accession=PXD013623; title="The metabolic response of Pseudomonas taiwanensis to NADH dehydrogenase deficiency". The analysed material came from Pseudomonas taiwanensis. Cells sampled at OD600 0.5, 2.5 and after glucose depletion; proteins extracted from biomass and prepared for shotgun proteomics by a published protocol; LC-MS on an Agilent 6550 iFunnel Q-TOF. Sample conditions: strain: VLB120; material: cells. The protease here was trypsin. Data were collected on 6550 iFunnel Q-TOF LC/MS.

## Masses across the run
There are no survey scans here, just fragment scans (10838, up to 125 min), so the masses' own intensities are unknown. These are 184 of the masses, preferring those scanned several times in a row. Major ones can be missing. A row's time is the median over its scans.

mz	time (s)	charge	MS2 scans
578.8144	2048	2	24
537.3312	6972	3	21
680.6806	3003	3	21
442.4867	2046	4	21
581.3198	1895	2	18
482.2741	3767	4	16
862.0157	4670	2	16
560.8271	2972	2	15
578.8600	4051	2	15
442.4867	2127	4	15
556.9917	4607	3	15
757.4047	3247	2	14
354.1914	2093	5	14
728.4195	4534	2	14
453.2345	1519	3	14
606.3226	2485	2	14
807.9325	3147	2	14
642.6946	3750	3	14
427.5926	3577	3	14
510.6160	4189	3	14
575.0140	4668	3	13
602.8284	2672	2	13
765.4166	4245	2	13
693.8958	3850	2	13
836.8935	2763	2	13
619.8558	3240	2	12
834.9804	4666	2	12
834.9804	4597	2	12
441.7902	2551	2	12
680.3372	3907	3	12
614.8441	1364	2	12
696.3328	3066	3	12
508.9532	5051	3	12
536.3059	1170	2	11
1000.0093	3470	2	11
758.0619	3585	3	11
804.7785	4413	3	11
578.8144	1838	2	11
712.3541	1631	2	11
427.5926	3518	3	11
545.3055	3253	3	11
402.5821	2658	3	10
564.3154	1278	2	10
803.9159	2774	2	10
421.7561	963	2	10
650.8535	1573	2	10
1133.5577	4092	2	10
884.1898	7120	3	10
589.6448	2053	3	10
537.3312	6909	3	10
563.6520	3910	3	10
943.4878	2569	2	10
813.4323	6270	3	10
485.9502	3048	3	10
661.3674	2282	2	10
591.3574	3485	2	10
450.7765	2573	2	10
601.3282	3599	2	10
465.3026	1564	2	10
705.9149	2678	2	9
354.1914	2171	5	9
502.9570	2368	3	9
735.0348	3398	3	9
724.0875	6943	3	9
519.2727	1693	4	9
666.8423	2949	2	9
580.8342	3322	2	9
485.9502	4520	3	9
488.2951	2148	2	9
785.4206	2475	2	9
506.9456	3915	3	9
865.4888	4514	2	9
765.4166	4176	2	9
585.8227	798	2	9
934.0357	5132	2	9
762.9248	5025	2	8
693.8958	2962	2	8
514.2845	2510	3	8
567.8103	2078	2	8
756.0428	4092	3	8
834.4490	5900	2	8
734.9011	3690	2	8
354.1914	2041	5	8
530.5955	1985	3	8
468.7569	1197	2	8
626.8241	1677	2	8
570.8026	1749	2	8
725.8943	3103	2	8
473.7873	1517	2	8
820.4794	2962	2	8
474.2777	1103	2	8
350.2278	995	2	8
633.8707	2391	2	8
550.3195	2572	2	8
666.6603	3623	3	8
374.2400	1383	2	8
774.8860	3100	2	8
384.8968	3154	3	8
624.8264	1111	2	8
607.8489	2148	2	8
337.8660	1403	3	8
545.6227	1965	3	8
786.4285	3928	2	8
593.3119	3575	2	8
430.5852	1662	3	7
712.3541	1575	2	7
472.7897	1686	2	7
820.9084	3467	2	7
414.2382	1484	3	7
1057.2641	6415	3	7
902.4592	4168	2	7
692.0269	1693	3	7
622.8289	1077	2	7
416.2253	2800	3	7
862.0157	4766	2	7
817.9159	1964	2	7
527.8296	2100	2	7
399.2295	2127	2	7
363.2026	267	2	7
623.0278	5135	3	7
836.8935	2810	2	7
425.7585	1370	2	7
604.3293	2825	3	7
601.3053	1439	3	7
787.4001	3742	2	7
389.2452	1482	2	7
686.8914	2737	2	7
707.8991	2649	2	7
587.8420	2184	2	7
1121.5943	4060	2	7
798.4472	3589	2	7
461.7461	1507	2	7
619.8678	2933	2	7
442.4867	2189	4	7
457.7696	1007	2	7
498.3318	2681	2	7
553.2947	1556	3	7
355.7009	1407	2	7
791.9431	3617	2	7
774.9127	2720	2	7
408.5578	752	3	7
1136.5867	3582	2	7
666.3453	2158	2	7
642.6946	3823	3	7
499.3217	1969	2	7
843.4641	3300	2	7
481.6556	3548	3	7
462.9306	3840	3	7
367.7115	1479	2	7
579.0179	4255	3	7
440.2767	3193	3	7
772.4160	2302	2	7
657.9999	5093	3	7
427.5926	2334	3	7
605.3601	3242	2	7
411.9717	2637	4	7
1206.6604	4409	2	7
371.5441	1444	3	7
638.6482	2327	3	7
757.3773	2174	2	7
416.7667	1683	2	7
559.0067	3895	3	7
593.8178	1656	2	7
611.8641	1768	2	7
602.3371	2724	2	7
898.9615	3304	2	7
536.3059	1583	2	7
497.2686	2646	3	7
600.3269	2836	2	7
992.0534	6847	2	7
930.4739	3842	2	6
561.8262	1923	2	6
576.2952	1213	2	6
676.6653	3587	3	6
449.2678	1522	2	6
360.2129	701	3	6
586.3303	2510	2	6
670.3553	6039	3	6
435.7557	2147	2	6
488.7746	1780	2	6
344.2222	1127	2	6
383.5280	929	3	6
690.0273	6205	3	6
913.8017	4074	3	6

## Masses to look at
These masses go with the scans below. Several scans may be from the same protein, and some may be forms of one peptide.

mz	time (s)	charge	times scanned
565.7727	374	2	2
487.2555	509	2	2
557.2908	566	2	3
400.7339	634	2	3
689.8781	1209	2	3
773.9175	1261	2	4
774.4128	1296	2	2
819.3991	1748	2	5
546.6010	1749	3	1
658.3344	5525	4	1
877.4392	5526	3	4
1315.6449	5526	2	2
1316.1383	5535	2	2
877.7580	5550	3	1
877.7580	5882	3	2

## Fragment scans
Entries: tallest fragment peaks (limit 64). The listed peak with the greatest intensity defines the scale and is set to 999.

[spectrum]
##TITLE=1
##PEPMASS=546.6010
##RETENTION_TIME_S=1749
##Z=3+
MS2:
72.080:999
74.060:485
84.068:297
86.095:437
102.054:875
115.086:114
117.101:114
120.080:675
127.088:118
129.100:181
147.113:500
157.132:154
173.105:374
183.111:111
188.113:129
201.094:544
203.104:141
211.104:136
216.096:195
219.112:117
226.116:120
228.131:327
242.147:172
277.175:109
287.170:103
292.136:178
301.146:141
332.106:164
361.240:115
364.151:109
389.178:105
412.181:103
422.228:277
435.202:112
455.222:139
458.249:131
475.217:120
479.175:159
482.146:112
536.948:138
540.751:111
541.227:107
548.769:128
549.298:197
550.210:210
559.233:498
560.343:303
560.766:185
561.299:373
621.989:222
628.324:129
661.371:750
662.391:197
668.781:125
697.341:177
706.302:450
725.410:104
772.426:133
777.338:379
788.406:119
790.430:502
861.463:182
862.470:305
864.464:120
Call: VQDTDFAAETAQLTK
Assignment confidence: confident
From: Flagellin (HU747_17445, A0ABR6VA29)
Fragment matches:
- Imm-V, 72.080
- y1^2, 74.060
- Imm-L/I, 86.095
- Imm-E, 102.054
- Imm-F, 120.080
- y1, 147.113
- b2-NH3, 211.104
- int. FA, 219.112
- b2, 228.131
- int. QL, 242.147
- int. DTD, 332.106
- y3, 361.240
- int. TDF, 364.151
- y8-H2O^2, 422.228
- int. DTDF, 479.175
- b5-H2O, 541.227
- b5, 559.233
- y5, 560.343
- b6, 706.302
- y7-H2O, 772.426
- b7, 777.338
- y7, 790.430
- y8, 861.463

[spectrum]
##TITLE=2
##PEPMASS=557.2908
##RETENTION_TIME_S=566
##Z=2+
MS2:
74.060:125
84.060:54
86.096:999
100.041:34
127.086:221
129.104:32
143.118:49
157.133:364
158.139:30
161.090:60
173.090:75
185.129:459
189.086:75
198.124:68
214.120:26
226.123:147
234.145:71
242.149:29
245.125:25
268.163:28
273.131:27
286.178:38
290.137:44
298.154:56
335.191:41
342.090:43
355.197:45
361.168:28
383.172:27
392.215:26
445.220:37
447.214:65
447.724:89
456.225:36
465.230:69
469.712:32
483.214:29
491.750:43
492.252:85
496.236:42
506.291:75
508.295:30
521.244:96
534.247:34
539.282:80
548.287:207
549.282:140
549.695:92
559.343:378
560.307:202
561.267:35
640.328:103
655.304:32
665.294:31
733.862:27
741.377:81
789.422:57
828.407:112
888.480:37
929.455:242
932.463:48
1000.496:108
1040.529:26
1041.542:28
Call: IATSTTFGTSK
Assignment confidence: confident
From: Flagellin (HU747_17445, A0ABR6VA29)
Fragment matches:
- Imm-T, 74.060
- Imm-L/I, 86.096
- a2, 157.133
- int. TS-CO, 161.090
- int. AT, 173.090
- b2, 185.129
- int. TS, 189.086
- y2, 234.145
- b3-H2O, 268.163
- b3, 286.178
- int. TST, 290.137
- y3, 335.191
- b4-H2O, 355.197
- int. ATST, 361.168
- y4, 392.215
- y9-H2O^2, 456.225
- y9^2, 465.230
- y10-H2O^2, 491.750
- y5, 539.282
- p-H2O^2, 548.287
- y6, 640.328
- y7, 741.377
- y8, 828.407
- y9, 929.455
- y10, 1000.496

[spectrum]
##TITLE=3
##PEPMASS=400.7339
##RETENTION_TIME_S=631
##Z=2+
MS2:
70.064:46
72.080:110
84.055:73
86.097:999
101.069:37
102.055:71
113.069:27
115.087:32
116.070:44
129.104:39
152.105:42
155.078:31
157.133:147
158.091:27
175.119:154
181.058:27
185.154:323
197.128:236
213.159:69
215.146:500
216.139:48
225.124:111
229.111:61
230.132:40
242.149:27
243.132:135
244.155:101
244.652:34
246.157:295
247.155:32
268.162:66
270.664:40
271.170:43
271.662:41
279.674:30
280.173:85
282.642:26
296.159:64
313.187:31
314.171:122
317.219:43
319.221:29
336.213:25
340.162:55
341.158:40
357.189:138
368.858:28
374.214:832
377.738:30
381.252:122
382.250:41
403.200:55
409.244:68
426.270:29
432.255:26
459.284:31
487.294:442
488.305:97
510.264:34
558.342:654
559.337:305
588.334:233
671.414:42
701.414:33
Call: ELALQAR
Assignment confidence: confident
From: Flagellin (HU747_17445, A0ABR6VA29)
Fragment matches:
- Imm-L/I, 86.097
- a1, 102.055
- y1-NH3, 158.091
- y1, 175.119
- b2-H2O, 225.124
- int. LQ, 242.149
- b2, 243.132
- y4^2, 244.155
- y2, 246.157
- y5^2, 279.674
- b3-H2O, 296.159
- int. ALQ, 313.187
- b3, 314.171
- y6^2, 336.213
- y3-NH3, 357.189
- y3, 374.214
- b4-H2O, 409.244
- int. LALQ, 426.270
- y4, 487.294
- y5, 558.342
- y6, 671.414

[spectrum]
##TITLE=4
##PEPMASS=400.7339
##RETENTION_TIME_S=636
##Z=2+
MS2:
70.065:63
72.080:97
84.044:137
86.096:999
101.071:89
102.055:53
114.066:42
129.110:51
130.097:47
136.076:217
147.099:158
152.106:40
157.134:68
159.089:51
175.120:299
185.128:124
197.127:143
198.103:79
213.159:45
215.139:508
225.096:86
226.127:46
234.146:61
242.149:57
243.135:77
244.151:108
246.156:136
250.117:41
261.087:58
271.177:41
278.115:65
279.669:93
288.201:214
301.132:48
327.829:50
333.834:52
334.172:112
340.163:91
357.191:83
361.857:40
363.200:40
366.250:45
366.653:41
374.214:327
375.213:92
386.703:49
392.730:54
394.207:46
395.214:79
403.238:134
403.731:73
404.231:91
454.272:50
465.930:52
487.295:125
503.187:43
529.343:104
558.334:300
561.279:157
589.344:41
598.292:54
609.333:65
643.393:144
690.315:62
Same precursor as scan 3 and at about the same time. Recurring here: that scan's b2, y1, y2, y3, y4, y4^2, y5 and y5^2.
Call: ELALQAR
Assignment confidence: probable
From: Flagellin (HU747_17445, A0ABR6VA29)
Fragment matches:
- Imm-E-H2O, 84.044
- Imm-L/I, 86.096
- Imm-Q, 101.071
- a1, 102.055
- int. LA-CO, 157.134
- y1, 175.120
- int. LA, 185.128
- a2, 215.139
- int. LQ, 242.149
- b2, 243.135
- y4^2, 244.151
- y2, 246.156
- y5^2, 279.669
- y3-NH3, 357.191
- y3, 374.214
- y4, 487.295
- y5, 558.334
- b6-NH3, 609.333

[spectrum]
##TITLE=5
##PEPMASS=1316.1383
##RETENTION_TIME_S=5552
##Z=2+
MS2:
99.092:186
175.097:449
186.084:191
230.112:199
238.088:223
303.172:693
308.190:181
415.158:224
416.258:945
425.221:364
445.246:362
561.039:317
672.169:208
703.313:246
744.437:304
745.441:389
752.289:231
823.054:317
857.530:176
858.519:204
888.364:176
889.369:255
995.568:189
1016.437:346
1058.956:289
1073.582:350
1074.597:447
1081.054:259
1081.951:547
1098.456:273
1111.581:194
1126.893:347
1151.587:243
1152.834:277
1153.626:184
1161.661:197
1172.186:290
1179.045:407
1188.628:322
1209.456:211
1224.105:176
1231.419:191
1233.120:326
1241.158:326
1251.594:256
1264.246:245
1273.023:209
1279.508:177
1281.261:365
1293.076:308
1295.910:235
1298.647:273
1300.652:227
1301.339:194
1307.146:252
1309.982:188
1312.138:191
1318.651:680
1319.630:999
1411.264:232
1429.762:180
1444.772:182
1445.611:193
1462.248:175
Call: NANDGN[+0.9840]SITQTAEGALSEITNILQR
Assignment confidence: likely
From: Flagellin (HU747_17445, A0ABR6VA29), if the peptide is right
Fragment matches:
- b2, 186.084
- y2, 303.172
- b4, 415.158
- y3, 416.258
- y6, 744.437
- y7, 857.530
- b9, 888.364
- b10, 1016.437
- y9, 1073.582
- p-H2O^2, 1307.146
- b15, 1445.611

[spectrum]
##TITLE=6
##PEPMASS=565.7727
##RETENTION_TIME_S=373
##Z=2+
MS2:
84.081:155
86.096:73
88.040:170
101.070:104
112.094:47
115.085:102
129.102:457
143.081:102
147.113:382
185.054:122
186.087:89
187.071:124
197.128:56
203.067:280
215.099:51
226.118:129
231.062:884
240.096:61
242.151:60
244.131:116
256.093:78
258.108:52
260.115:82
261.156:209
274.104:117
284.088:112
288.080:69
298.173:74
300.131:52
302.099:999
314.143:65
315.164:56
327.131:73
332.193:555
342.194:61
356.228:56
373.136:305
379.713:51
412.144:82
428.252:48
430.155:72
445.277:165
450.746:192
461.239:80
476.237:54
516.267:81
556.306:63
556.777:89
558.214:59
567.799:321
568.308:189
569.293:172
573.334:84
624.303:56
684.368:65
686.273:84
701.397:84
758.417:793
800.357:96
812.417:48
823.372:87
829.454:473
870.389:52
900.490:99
Call: DDAAGQQIANK
Assignment confidence: confident
From: Flagellin (HU747_17445, A0ABR6VA29)
Fragment matches:
- Imm-K-NH3, 84.081
- Imm-L/I, 86.096
- a1, 88.040
- Imm-Q, 101.070
- y1-H2O, 129.102
- int. AA, 143.081
- y1, 147.113
- int. GQ, 186.087
- int. DA, 187.071
- a2, 203.067
- b2, 231.062
- int. QI, 242.151
- y2-NH3, 244.131
- int. DAA, 258.108
- y2, 261.156
- a3, 274.104
- b3-H2O, 284.088
- b3, 302.099
- int. GQQ, 314.143
- y3-NH3, 315.164
- y3, 332.193
- b4, 373.136
- y7^2, 379.713
- b5-H2O, 412.144
- y4-NH3, 428.252
- b5, 430.155
- y4, 445.277
- y9^2, 450.746
- y5-NH3, 556.306
- p-H2O^2, 556.777
- b6, 558.214
- y5, 573.334
- y6-NH3, 684.368
- b7, 686.273
- y6, 701.397
- y7, 758.417
- y8-NH3, 812.417
- y8, 829.454
- b9, 870.389
- y9, 900.490

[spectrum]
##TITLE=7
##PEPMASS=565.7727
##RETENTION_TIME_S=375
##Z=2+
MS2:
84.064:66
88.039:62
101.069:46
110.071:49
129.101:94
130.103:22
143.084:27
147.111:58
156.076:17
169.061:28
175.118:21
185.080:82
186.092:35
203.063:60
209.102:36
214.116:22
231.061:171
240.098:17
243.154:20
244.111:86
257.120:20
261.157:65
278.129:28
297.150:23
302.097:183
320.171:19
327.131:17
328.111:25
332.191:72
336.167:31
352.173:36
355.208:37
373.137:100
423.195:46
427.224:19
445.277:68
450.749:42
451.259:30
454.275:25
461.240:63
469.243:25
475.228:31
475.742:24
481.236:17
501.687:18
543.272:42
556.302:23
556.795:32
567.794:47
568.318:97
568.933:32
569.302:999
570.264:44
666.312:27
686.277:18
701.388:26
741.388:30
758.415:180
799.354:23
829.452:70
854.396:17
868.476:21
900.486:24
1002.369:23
Same precursor as scan 6 and at about the same time. Recurring here: scan 6's y2, y3, y4, y6, y7, y8, y9 and y9^2.
Call: DDAAGQQIANK
Assignment confidence: confident
From: Flagellin (HU747_17445, A0ABR6VA29)
Fragment matches:
- a1, 88.039
- Imm-Q, 101.069
- y1-H2O, 129.101
- y1-H2O 13C, 130.103
- y1, 147.111
- a2, 203.063
- b2, 231.061
- y2, 261.157
- b3, 302.097
- y3, 332.191
- b4, 373.137
- y4, 445.277
- y9^2, 450.749
- y5-NH3, 556.302
- b7, 686.277
- y6, 701.388
- y7-NH3, 741.388
- y7, 758.415
- b8, 799.354
- y8, 829.452
- y9, 900.486

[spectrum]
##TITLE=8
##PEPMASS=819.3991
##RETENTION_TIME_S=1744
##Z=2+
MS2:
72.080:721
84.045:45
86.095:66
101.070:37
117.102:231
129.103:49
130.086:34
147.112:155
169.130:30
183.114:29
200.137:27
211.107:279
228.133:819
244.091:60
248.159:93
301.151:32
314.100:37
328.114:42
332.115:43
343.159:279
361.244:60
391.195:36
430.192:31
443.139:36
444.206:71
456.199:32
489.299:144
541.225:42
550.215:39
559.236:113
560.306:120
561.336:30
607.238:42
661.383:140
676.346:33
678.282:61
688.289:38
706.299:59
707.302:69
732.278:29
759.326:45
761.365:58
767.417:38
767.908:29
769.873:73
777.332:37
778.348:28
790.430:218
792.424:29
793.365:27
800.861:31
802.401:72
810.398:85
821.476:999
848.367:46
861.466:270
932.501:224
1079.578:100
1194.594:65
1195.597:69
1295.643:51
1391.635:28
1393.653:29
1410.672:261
Same neutral mass as scan 1, at another charge and at about the same time. Shared peaks include scan 1's b2, b5, b6, b7, y1, y3, y7 and y8.
Call: VQDTDFAAETAQLTK
Assignment confidence: confident
From: Flagellin (HU747_17445, A0ABR6VA29)
Fragment matches:
- Imm-V, 72.080
- Imm-E-H2O, 84.045
- Imm-L/I, 86.095
- Imm-Q, 101.070
- y1-H2O, 129.103
- y1-NH3, 130.086
- y1, 147.112
- a2, 200.137
- b2-NH3, 211.107
- b2, 228.133
- int. QD, 244.091
- y2, 248.159
- int. TAQ, 301.151
- b3, 343.159
- y3, 361.244
- int. ETAQ, 430.192
- b4, 444.206
- y4, 489.299
- b5-H2O, 541.225
- b5, 559.236
- y6, 661.383
- b6-H2O, 688.289
- b6, 706.299
- b7-H2O, 759.326
- y14-NH3^2, 761.365
- y14^2, 769.873
- b7, 777.332
- y7, 790.430
- p-H2O^2, 810.398
- b8, 848.367
- y8, 861.466
- y9, 932.501
- y10, 1079.578
- y11, 1194.594
- y11 13C, 1195.597
- y12, 1295.643
- y13-NH3, 1393.653
- y13, 1410.672

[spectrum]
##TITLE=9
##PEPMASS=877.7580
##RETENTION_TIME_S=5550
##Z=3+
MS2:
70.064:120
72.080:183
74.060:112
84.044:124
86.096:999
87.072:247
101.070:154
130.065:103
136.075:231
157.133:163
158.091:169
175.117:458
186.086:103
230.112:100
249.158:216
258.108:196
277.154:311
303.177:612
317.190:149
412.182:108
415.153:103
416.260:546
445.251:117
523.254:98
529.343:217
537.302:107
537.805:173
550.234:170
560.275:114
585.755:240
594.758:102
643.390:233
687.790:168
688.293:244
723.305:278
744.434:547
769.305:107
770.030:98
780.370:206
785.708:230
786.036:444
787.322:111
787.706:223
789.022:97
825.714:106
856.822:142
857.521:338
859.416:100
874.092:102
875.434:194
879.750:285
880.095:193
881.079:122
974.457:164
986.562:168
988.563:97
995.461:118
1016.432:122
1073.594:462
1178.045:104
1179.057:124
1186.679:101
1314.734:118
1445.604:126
Call: NANDGN[+0.9840]SITQTAEGALSEITNILQR
Assignment confidence: probable
Runners-up: NAN[+0.9840]DGNSITQTAEGALSEITNILQR (unlikely)
From: Flagellin (HU747_17445, A0ABR6VA29)
Fragment matches for the first candidate:
- Imm-T, 74.060
- Imm-E-H2O, 84.044
- Imm-L/I, 86.096
- Imm-Q, 101.070
- a2, 158.091
- y1, 175.117
- b2, 186.086
- int. TQ, 230.112
- int. AEG, 258.108
- y2, 303.177
- b4, 415.153
- y3, 416.260
- y4, 529.343
- y9^2, 537.302
- y5, 643.390
- y6, 744.434
- b8-H2O, 769.305
- b8, 787.322
- y7, 857.521
- y8, 986.562
- b10, 1016.432
- y9, 1073.594
- y10, 1186.679
- y12, 1314.734
- b15, 1445.604

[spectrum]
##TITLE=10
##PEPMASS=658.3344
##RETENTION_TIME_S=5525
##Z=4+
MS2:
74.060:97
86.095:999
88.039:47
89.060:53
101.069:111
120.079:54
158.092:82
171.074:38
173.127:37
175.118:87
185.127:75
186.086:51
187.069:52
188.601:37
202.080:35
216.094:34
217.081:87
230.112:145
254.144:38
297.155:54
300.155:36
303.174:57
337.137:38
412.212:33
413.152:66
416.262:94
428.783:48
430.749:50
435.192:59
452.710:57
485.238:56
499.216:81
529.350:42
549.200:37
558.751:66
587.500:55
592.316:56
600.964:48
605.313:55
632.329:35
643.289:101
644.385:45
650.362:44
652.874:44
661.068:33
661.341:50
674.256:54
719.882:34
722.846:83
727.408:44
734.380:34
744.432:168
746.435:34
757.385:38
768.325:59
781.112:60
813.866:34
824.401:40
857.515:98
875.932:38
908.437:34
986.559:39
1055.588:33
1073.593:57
Against scan 9, the neutral mass is about 0.94 Da lighter. Shared peaks include that scan's b2, y1, y2, y3, y6, y7, y8 and y9.
Call: NANDGNSITQTAEGALSEITNILQR
Assignment confidence: probable
From: Flagellin (HU747_17445, A0ABR6VA29)
Fragment matches:
- Imm-T, 74.060
- Imm-L/I, 86.095
- Imm-D, 88.039
- Imm-Q, 101.069
- a2, 158.092
- y1, 175.118
- int. AL, 185.127
- b2, 186.086
- int. EG, 187.069
- int. NS, 202.080
- int. SE, 217.081
- int. TQ, 230.112
- y2, 303.174
- y3, 416.262
- y6-NH3, 727.408
- y6, 744.432
- b8-H2O, 768.325
- y7, 857.515
- y8, 986.559
- y9-H2O, 1055.588
- y9, 1073.593

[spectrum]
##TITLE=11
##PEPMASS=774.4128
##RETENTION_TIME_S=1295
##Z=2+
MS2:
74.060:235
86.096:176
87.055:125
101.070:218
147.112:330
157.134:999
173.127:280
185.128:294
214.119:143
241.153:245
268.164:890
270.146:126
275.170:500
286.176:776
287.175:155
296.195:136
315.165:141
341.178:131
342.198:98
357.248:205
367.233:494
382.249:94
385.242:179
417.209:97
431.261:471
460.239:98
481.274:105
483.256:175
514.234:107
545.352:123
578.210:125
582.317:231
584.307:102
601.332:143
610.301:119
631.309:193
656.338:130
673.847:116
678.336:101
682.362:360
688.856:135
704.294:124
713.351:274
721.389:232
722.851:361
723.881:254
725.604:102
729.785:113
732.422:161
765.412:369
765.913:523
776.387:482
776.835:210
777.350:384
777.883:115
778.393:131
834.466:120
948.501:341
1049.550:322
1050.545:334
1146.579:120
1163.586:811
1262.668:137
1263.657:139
Call: ALTVNTN[+0.9840]TTSLGVQK
Assignment confidence: likely
From: Flagellin (HU747_17445, A0ABR6VA29), if the peptide is right
Fragment matches:
- Imm-T, 74.060
- Imm-L/I, 86.096
- Imm-N, 87.055
- Imm-Q, 101.070
- y1, 147.112
- a2, 157.134
- b2, 185.128
- int. VN, 214.119
- b3-H2O, 268.164
- y2, 275.170
- b3, 286.176
- int. TVN, 315.165
- a4, 357.248
- b4-H2O, 367.233
- b4, 385.242
- y4, 431.261
- b5-H2O, 481.274
- b6-H2O, 582.317
- y13-NH3^2, 673.847
- y13^2, 682.362
- y7, 732.422
- p-H2O^2, 765.412
- p-NH3^2, 765.913
- y9, 948.501
- y10, 1049.550
- y10 13C, 1050.545
- y11-NH3, 1146.579
- y11, 1163.586
- y12, 1262.668

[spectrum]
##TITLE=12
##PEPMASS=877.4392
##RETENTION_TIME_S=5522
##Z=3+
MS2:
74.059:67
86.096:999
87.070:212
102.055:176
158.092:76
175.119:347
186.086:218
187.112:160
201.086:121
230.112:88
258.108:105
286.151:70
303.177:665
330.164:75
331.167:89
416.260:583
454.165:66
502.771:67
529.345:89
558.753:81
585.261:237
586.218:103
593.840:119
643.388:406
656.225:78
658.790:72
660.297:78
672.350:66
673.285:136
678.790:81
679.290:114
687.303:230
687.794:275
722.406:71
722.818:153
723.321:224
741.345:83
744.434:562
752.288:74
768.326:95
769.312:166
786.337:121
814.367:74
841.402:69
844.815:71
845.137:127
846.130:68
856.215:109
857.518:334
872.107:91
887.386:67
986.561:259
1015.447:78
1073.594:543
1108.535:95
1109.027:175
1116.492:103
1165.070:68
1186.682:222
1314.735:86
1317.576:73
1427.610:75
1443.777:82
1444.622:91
Same neutral mass as scan 10, in a different charge state and at about the same time. Recurring here: scan 10's b2, y1, y2, y3, y6, y7, y8 and y9.
Call: NANDGNSITQTAEGALSEITNILQR
Assignment confidence: confident
From: Flagellin (HU747_17445, A0ABR6VA29)
Fragment matches:
- Imm-T, 74.059
- Imm-L/I, 86.096
- Imm-E, 102.055
- a2, 158.092
- y1, 175.119
- b2, 186.086
- int. AE, 201.086
- int. TQ, 230.112
- int. AEG, 258.108
- y2-NH3, 286.151
- y2, 303.177
- int. LSE, 330.164
- y3, 416.260
- b5-H2O, 454.165
- y4, 529.345
- b6, 586.218
- y10^2, 593.840
- y5, 643.388
- b7-NH3, 656.225
- y6, 744.434
- b8-H2O, 768.326
- b8-NH3, 769.312
- b8, 786.337
- y7, 857.518
- b9, 887.386
- y8, 986.561
- b10, 1015.447
- y9, 1073.594
- b11, 1116.492
- y10, 1186.682
- y12, 1314.735
- b15-NH3, 1427.610
- y13, 1443.777
- b15, 1444.622

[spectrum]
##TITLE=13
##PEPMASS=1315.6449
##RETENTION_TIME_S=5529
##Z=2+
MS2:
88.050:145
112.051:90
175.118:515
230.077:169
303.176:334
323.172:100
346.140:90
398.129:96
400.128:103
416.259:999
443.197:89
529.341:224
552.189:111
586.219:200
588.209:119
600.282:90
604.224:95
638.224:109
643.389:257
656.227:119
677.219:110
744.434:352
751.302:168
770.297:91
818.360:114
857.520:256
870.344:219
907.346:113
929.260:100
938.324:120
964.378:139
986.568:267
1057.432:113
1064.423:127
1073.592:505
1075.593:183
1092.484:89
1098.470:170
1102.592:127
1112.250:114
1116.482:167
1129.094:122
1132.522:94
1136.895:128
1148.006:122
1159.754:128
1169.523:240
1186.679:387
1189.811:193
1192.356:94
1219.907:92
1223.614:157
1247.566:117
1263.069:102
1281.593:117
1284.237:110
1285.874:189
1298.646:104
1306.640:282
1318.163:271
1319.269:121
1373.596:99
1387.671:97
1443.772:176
Same neutral mass as scan 12, at another charge and at about the same time. Shared peaks include that scan's y4, y5, y6, y7, y8, y9, y10 and y13.
Call: NANDGNSITQTAEGALSEITNILQR
Assignment confidence: confident
From: Flagellin (HU747_17445, A0ABR6VA29)
Fragment matches:
- y1, 175.118
- int. ND, 230.077
- y2, 303.176
- b4-NH3, 398.129
- y3, 416.259
- y4, 529.341
- b6, 586.219
- y5, 643.389
- b7-NH3, 656.227
- y6, 744.434
- y7, 857.520
- b9-NH3, 870.344
- y8, 986.568
- y9, 1073.592
- b11-H2O, 1098.470
- b11, 1116.482
- b12-H2O, 1169.523
- y10, 1186.679
- p-H2O^2, 1306.640
- b14, 1373.596
- y13, 1443.772

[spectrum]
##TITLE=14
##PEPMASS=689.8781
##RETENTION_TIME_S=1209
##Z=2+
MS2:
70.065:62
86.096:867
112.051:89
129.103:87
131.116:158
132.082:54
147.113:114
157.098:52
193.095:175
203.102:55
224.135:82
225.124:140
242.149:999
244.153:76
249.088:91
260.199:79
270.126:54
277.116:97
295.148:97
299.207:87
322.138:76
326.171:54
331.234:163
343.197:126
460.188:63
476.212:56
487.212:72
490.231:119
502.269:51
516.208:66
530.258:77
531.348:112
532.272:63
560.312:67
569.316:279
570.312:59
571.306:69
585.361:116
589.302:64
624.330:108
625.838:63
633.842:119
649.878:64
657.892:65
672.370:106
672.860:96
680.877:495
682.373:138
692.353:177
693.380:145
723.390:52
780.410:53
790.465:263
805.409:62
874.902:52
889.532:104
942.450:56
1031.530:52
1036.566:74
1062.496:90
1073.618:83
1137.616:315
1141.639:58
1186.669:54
Call: LQTM[+15.9949]VTGTTVAIK
Assignment confidence: confident
From: Flagellin (HU747_17445, A0ABR6VA29)
Fragment matches:
- Imm-L/I, 86.096
- y1-H2O, 129.103
- y1, 147.113
- int. TT, 203.102
- b2-NH3, 225.124
- b2, 242.149
- int. TM[+15.9949], 249.088
- y2, 260.199
- b3-NH3, 326.171
- y3, 331.234
- b3, 343.197
- b4, 490.231
- y5, 531.348
- y11-H2O^2, 560.312
- y11^2, 569.316
- b5, 589.302
- y12-H2O^2, 624.330
- p-H2O^2, 680.877
- y8, 790.465
- y9, 889.532
- y10, 1036.566
- y11-CH4SO, 1073.618
- y11, 1137.616

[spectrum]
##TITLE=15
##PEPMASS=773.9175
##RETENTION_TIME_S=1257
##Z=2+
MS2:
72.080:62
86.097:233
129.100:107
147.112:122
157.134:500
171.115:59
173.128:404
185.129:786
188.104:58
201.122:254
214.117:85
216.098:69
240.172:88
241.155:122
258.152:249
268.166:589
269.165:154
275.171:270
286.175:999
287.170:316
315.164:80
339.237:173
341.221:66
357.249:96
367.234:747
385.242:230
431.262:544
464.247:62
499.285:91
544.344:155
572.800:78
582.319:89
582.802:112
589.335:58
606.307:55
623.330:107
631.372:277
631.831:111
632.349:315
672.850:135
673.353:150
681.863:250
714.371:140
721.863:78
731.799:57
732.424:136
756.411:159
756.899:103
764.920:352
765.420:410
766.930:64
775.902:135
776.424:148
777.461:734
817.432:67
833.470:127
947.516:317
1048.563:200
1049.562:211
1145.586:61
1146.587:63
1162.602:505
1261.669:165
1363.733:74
Call: ALTVNTNTTSLGVQK
Assignment confidence: confident
From: Flagellin (HU747_17445, A0ABR6VA29)
Fragment matches:
- Imm-V, 72.080
- Imm-L/I, 86.097
- y1-H2O, 129.100
- y1, 147.112
- a2, 157.134
- int. TV-CO, 173.128
- b2, 185.129
- int. NT-CO, 188.104
- int. TV, 201.122
- int. VN, 214.117
- int. NT, 216.098
- b3-H2O, 268.166
- y2, 275.171
- b3, 286.175
- int. TVN, 315.164
- a4, 357.249
- b4-H2O, 367.234
- b4, 385.242
- y4, 431.262
- b5, 499.285
- y5, 544.344
- y11-H2O^2, 572.800
- b6-H2O, 582.319
- y6, 631.372
- y13-H2O^2, 672.850
- y13-NH3^2, 673.353
- y13^2, 681.863
- b7, 714.371
- y7, 732.424
- p-H2O^2, 764.920
- p-NH3^2, 765.420
- y8, 833.470
- y9, 947.516
- y10, 1048.563
- y10 13C, 1049.562
- y11-NH3, 1145.586
- y11-NH3 13C, 1146.587
- y11, 1162.602
- y12, 1261.669

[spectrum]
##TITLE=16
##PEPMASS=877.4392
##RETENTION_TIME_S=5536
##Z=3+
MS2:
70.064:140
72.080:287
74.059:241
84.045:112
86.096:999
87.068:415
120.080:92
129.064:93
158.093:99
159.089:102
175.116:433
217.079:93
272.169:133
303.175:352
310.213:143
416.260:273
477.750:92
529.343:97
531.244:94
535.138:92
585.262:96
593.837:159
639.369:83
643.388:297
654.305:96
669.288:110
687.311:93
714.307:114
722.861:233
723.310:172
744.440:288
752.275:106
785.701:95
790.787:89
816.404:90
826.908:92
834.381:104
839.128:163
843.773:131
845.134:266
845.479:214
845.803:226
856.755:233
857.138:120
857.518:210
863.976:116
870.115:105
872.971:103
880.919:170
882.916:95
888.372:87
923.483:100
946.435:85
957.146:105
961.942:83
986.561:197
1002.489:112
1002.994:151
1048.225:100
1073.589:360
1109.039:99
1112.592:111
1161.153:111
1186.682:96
Same precursor as scan 12 and at about the same time. Recurring here: that scan's y4, y5, y6, y7, y8, y9, y10 and y10^2.
Call: NANDGNSITQTAEGALSEITNILQR
Assignment confidence: probable
From: Flagellin (HU747_17445, A0ABR6VA29)
Fragment matches:
- Imm-T, 74.059
- Imm-E-H2O, 84.045
- Imm-L/I, 86.096
- a2, 158.093
- y1, 175.116
- y2, 303.175
- y3, 416.260
- y4, 529.343
- y10^2, 593.837
- y5, 643.388
- y6, 744.440
- y7, 857.518
- y8, 986.561
- y9, 1073.589
- y10, 1186.682

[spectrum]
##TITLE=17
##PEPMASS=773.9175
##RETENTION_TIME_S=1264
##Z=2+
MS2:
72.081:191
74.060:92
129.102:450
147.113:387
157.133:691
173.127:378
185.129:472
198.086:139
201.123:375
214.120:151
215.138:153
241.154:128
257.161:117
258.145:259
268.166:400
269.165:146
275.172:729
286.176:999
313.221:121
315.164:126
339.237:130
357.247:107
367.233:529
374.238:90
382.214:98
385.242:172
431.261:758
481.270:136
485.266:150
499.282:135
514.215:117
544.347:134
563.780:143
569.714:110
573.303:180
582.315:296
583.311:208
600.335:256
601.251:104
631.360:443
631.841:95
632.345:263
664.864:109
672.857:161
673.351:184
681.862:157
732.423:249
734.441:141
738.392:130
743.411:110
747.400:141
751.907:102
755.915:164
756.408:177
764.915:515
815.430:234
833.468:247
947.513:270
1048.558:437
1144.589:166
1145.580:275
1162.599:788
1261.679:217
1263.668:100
Same precursor as scan 15 and at about the same time. Recurring here: scan 15's y5, y7, y8, y9, y10, y11, y12 and y13^2.
Call: ALTVNTNTTSLGVQK
Assignment confidence: confident
From: Flagellin (HU747_17445, A0ABR6VA29)
Fragment matches:
- Imm-V, 72.081
- Imm-T, 74.060
- y1-H2O, 129.102
- y1, 147.113
- a2, 157.133
- int. TV-CO, 173.127
- b2, 185.129
- int. TV, 201.123
- int. VN, 214.120
- int. LT, 215.138
- y2-H2O, 257.161
- y2-NH3, 258.145
- b3-H2O, 268.166
- y2, 275.172
- b3, 286.176
- int. TVN, 315.164
- a4, 357.247
- b4-H2O, 367.233
- y3, 374.238
- b4, 385.242
- y4, 431.261
- b5-H2O, 481.270
- b5, 499.282
- y5, 544.347
- y11-NH3^2, 573.303
- b6-H2O, 582.315
- b6-NH3, 583.311
- b6, 600.335
- y13-H2O^2, 672.857
- y13-NH3^2, 673.351
- y13^2, 681.862
- y7, 732.423
- p-H2O^2, 764.915
- b8, 815.430
- y8, 833.468
- y9, 947.513
- y10, 1048.558
- y11-H2O, 1144.589
- y11-NH3, 1145.580
- y11, 1162.599
- y12, 1261.679

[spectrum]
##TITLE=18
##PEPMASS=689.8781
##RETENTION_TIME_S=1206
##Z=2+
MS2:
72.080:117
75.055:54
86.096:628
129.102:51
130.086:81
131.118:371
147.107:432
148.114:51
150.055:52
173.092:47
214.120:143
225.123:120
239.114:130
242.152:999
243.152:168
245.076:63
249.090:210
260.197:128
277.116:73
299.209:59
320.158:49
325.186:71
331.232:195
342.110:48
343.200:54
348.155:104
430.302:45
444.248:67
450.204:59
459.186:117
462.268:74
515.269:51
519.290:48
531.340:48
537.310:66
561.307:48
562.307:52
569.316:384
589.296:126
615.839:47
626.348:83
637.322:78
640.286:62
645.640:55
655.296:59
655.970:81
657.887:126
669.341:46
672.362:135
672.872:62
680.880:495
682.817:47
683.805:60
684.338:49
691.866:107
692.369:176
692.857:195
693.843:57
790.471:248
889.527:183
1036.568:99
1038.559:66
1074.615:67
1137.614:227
Same precursor as scan 14 and at about the same time. Recurring here: scan 14's y2, y3, y5, y8, y9, y10, y11 and y11^2.
Call: LQTM[+15.9949]VTGTTVAIK
Assignment confidence: confident
From: Flagellin (HU747_17445, A0ABR6VA29)
Fragment matches:
- Imm-V, 72.080
- Imm-L/I, 86.096
- y1-H2O, 129.102
- y1-NH3, 130.086
- b2-NH3, 225.123
- b2, 242.152
- int. TM[+15.9949], 249.090
- y2, 260.197
- b3-H2O, 325.186
- y3, 331.232
- b3, 343.200
- y4, 430.302
- y5, 531.340
- y11-CH4SO^2, 537.310
- a5, 561.307
- y11^2, 569.316
- b5, 589.296
- b6-CH4SO, 626.348
- p-CH4SO^2, 657.887
- p-H2O^2, 680.880
- y8, 790.471
- y9, 889.527
- y10, 1036.568
- y11, 1137.614

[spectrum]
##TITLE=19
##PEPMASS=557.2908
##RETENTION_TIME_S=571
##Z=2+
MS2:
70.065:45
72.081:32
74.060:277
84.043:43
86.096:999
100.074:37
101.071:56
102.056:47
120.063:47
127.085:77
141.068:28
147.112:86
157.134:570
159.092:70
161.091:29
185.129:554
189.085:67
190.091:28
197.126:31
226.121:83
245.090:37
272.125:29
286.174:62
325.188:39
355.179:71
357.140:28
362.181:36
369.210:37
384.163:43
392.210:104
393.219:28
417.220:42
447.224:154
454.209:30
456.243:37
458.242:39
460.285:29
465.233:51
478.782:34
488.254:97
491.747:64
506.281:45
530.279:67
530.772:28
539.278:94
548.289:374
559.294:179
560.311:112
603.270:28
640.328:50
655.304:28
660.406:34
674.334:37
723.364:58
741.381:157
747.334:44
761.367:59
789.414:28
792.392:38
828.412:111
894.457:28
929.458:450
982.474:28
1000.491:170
The same precursor as scan 2 and at about the same time. Shared peaks include that scan's y4, y5, y6, y7, y8, y9, y9^2 and y10.
Call: IATSTTFGTSK
Assignment confidence: confident
From: Flagellin (HU747_17445, A0ABR6VA29)
Fragment matches:
- Imm-T, 74.060
- Imm-L/I, 86.096
- y1, 147.112
- a2, 157.134
- int. TS-CO, 161.091
- b2, 185.129
- int. TS, 189.085
- b3, 286.174
- y7-H2O^2, 362.181
- y4, 392.210
- b5-H2O, 456.243
- y9^2, 465.233
- y10-H2O^2, 491.747
- y5, 539.278
- p-H2O^2, 548.289
- y6, 640.328
- y7-H2O, 723.364
- y7, 741.381
- y8, 828.412
- y9, 929.458
- y10-H2O, 982.474
- y10, 1000.491

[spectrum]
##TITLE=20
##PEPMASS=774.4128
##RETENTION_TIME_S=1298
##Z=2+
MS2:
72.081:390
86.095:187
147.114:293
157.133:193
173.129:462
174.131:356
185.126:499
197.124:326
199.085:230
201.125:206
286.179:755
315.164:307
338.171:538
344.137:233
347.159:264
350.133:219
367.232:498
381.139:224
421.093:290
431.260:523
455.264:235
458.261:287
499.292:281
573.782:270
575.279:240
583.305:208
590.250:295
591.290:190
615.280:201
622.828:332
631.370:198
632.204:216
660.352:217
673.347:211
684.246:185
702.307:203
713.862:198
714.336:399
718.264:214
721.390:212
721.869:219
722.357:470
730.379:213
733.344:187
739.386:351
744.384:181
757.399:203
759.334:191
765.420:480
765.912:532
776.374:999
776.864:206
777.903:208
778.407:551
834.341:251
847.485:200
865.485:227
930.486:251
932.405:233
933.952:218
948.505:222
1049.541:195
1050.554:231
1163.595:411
Compared with scan 15, this peptide measures about 0.99 Da heavier. Recurring here: that scan's b2, b3, b5, y1, y4 and y6. Moved by the same mass: scan 15's y9 to 948.505, y10 to 1049.541, y11 to 1163.595.
Call: ALTVNTN[+0.9840]TTSLGVQK
Assignment confidence: probable
From: Flagellin (HU747_17445, A0ABR6VA29)
Fragment matches:
- Imm-V, 72.081
- Imm-L/I, 86.095
- y1, 147.114
- a2, 157.133
- b2, 185.126
- b3, 286.179
- b4-H2O, 367.232
- y4, 431.260
- b5, 499.292
- y11-NH3^2, 573.782
- b6-NH3, 583.305
- y12-H2O^2, 622.828
- y6, 631.370
- y13-H2O^2, 673.347
- y14-NH3^2, 730.379
- p-H2O^2, 765.420
- p-NH3^2, 765.912
- y9-H2O, 930.486
- y9, 948.505
- y10, 1049.541
- y11, 1163.595

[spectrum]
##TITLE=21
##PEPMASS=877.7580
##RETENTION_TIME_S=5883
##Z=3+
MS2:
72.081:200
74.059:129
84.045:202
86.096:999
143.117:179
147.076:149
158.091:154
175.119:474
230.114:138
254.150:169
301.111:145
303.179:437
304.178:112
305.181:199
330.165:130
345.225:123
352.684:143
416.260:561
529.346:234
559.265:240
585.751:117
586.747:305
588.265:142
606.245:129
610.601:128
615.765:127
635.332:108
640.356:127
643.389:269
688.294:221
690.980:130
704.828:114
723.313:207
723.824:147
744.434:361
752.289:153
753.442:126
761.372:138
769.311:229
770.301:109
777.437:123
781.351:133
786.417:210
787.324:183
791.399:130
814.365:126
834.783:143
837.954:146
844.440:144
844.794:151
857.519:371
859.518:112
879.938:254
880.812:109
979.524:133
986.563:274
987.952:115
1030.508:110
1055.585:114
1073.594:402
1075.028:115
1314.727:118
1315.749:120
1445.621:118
The same precursor as scan 9, but 6 min later. A modification may sit on another residue here, which would move the fragments between the two sites. The peaks in common include that scan's y3, y4, y5, y6, y7, y8, y9 and y12.
Call: N[+0.9840]ANDGNSITQTAEGALSEITNILQR
Assignment confidence: possible
Runners-up: NAN[+0.9840]DGNSITQTAEGALSEITNILQR (unlikely); NANDGN[+0.9840]SITQTAEGALSEITNILQR (unlikely)
From: Flagellin (HU747_17445, A0ABR6VA29)
Fragment matches for the first candidate:
- Imm-T, 74.059
- Imm-E-H2O, 84.045
- Imm-L/I, 86.096
- y1-NH3, 158.091
- y1, 175.119
- int. TQ, 230.114
- b3, 301.111
- y2, 303.179
- int. LSE, 330.165
- y3, 416.260
- y4, 529.346
- y5, 643.389
- y6, 744.434
- b8-H2O, 769.311
- b8-NH3, 770.301
- b8, 787.324
- y7, 857.519
- y18^2, 979.524
- y8, 986.563
- y9-H2O, 1055.585
- y9, 1073.594
- y12, 1314.727
- b15, 1445.621

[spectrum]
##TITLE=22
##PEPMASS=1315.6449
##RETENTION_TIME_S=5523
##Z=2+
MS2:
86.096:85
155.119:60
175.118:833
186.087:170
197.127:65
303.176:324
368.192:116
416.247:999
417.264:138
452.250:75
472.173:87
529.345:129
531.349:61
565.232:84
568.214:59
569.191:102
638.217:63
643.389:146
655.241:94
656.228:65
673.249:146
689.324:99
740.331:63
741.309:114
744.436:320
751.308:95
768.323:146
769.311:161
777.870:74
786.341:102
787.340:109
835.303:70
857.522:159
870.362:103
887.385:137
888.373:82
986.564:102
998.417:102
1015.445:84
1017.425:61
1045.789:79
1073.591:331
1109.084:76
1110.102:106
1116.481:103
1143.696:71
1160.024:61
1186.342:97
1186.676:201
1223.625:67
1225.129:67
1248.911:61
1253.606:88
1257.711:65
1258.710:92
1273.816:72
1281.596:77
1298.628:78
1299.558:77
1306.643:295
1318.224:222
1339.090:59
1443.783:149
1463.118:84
Same precursor as scan 13 and at about the same time. Shared peaks include that scan's y4, y5, y6, y7, y8, y9, y10 and y13.
Call: NANDGNSITQTAEGALSEITNILQR
Assignment confidence: confident
From: Flagellin (HU747_17445, A0ABR6VA29)
Fragment matches:
- Imm-L/I, 86.096
- y1, 175.118
- b2, 186.087
- y2, 303.176
- b5, 472.173
- y4, 529.345
- b6-H2O, 568.214
- b6-NH3, 569.191
- y5, 643.389
- b7-H2O, 655.241
- b7-NH3, 656.228
- b7, 673.249
- y6, 744.436
- b8-H2O, 768.323
- b8-NH3, 769.311
- b8, 786.341
- y7, 857.522
- b9-NH3, 870.362
- b9, 887.385
- y8, 986.564
- b10-NH3, 998.417
- b10, 1015.445
- y9, 1073.591
- b11, 1116.481
- y10, 1186.676
- y11, 1257.711
- y11 13C, 1258.710
- b13-NH3, 1299.558
- p-H2O^2, 1306.643
- y13, 1443.783

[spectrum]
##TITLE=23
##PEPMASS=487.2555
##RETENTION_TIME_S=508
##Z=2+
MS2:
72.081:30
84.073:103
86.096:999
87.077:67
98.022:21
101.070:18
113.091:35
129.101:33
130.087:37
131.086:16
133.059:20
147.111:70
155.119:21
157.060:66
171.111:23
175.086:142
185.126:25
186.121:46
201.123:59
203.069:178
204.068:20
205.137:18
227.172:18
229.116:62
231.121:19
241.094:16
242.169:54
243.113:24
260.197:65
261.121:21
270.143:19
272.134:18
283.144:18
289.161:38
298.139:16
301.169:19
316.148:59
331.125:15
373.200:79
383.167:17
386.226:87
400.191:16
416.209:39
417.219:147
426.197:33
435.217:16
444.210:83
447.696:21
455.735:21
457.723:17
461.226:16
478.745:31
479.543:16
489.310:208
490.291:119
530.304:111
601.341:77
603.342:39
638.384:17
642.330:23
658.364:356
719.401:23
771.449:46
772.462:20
Call: SDLGAIQNR
Assignment confidence: confident
From: Flagellin (HU747_17445, A0ABR6VA29)
Fragment matches:
- Imm-L/I, 86.096
- Imm-Q, 101.070
- int. LG, 171.111
- int. AI, 185.126
- int. DL-CO, 201.123
- b2, 203.069
- int. DL, 229.116
- y2-NH3, 272.134
- y2, 289.161
- b3-H2O, 298.139
- y5^2, 301.169
- b3, 316.148
- y7^2, 386.226
- y3-NH3, 400.191
- y3, 417.219
- b5-H2O, 426.197
- b5, 444.210
- p-NH3^2, 478.745
- y4, 530.304
- y5, 601.341
- y6, 658.364
- y7, 771.449

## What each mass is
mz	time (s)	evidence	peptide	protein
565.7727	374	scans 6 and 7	DDAAGQQIANK	Flagellin (A0ABR6VA29)
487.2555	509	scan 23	SDLGAIQNR	Flagellin (A0ABR6VA29)
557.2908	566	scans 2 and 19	IATSTTFGTSK	Flagellin (A0ABR6VA29)
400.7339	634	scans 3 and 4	ELALQAR	Flagellin (A0ABR6VA29)
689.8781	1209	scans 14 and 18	LQTM[+15.9949]VTGTTVAIK	Flagellin (A0ABR6VA29)
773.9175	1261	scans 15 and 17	ALTVNTNTTSLGVQK	Flagellin (A0ABR6VA29)
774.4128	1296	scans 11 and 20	ALTVNTN[+0.9840]TTSLGVQK	Flagellin (A0ABR6VA29)
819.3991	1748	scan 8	VQDTDFAAETAQLTK	Flagellin (A0ABR6VA29)
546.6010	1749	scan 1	VQDTDFAAETAQLTK	Flagellin (A0ABR6VA29)
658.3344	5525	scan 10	NANDGNSITQTAEGALSEITNILQR	Flagellin (A0ABR6VA29)
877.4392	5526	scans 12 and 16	NANDGNSITQTAEGALSEITNILQR	Flagellin (A0ABR6VA29)
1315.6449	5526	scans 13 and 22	NANDGNSITQTAEGALSEITNILQR	Flagellin (A0ABR6VA29)
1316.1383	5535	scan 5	NANDGN[+0.9840]SITQTAEGALSEITNILQR (uncertain)	Flagellin (A0ABR6VA29), if the peptide is right
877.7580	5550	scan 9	NANDGN[+0.9840]SITQTAEGALSEITNILQR (site uncertain)	Flagellin (A0ABR6VA29)
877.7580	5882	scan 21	N[+0.9840]ANDGNSITQTAEGALSEITNILQR (site uncertain)	Flagellin (A0ABR6VA29)

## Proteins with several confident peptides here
- Scans 1, 2, 3, 4, 6, 7, 8, 9, 10, 12, 13, 14, 15, 16, 17, 18, 19, 20, 21, 22 and 23: 8 peptides of Flagellin (HU747_17445, A0ABR6VA29). These scans cover residues 2-16, 43-91, 94-100, 126-136, 213-221 and 243-257 of its 284 residues. Scans 5 and 11 may belong here too.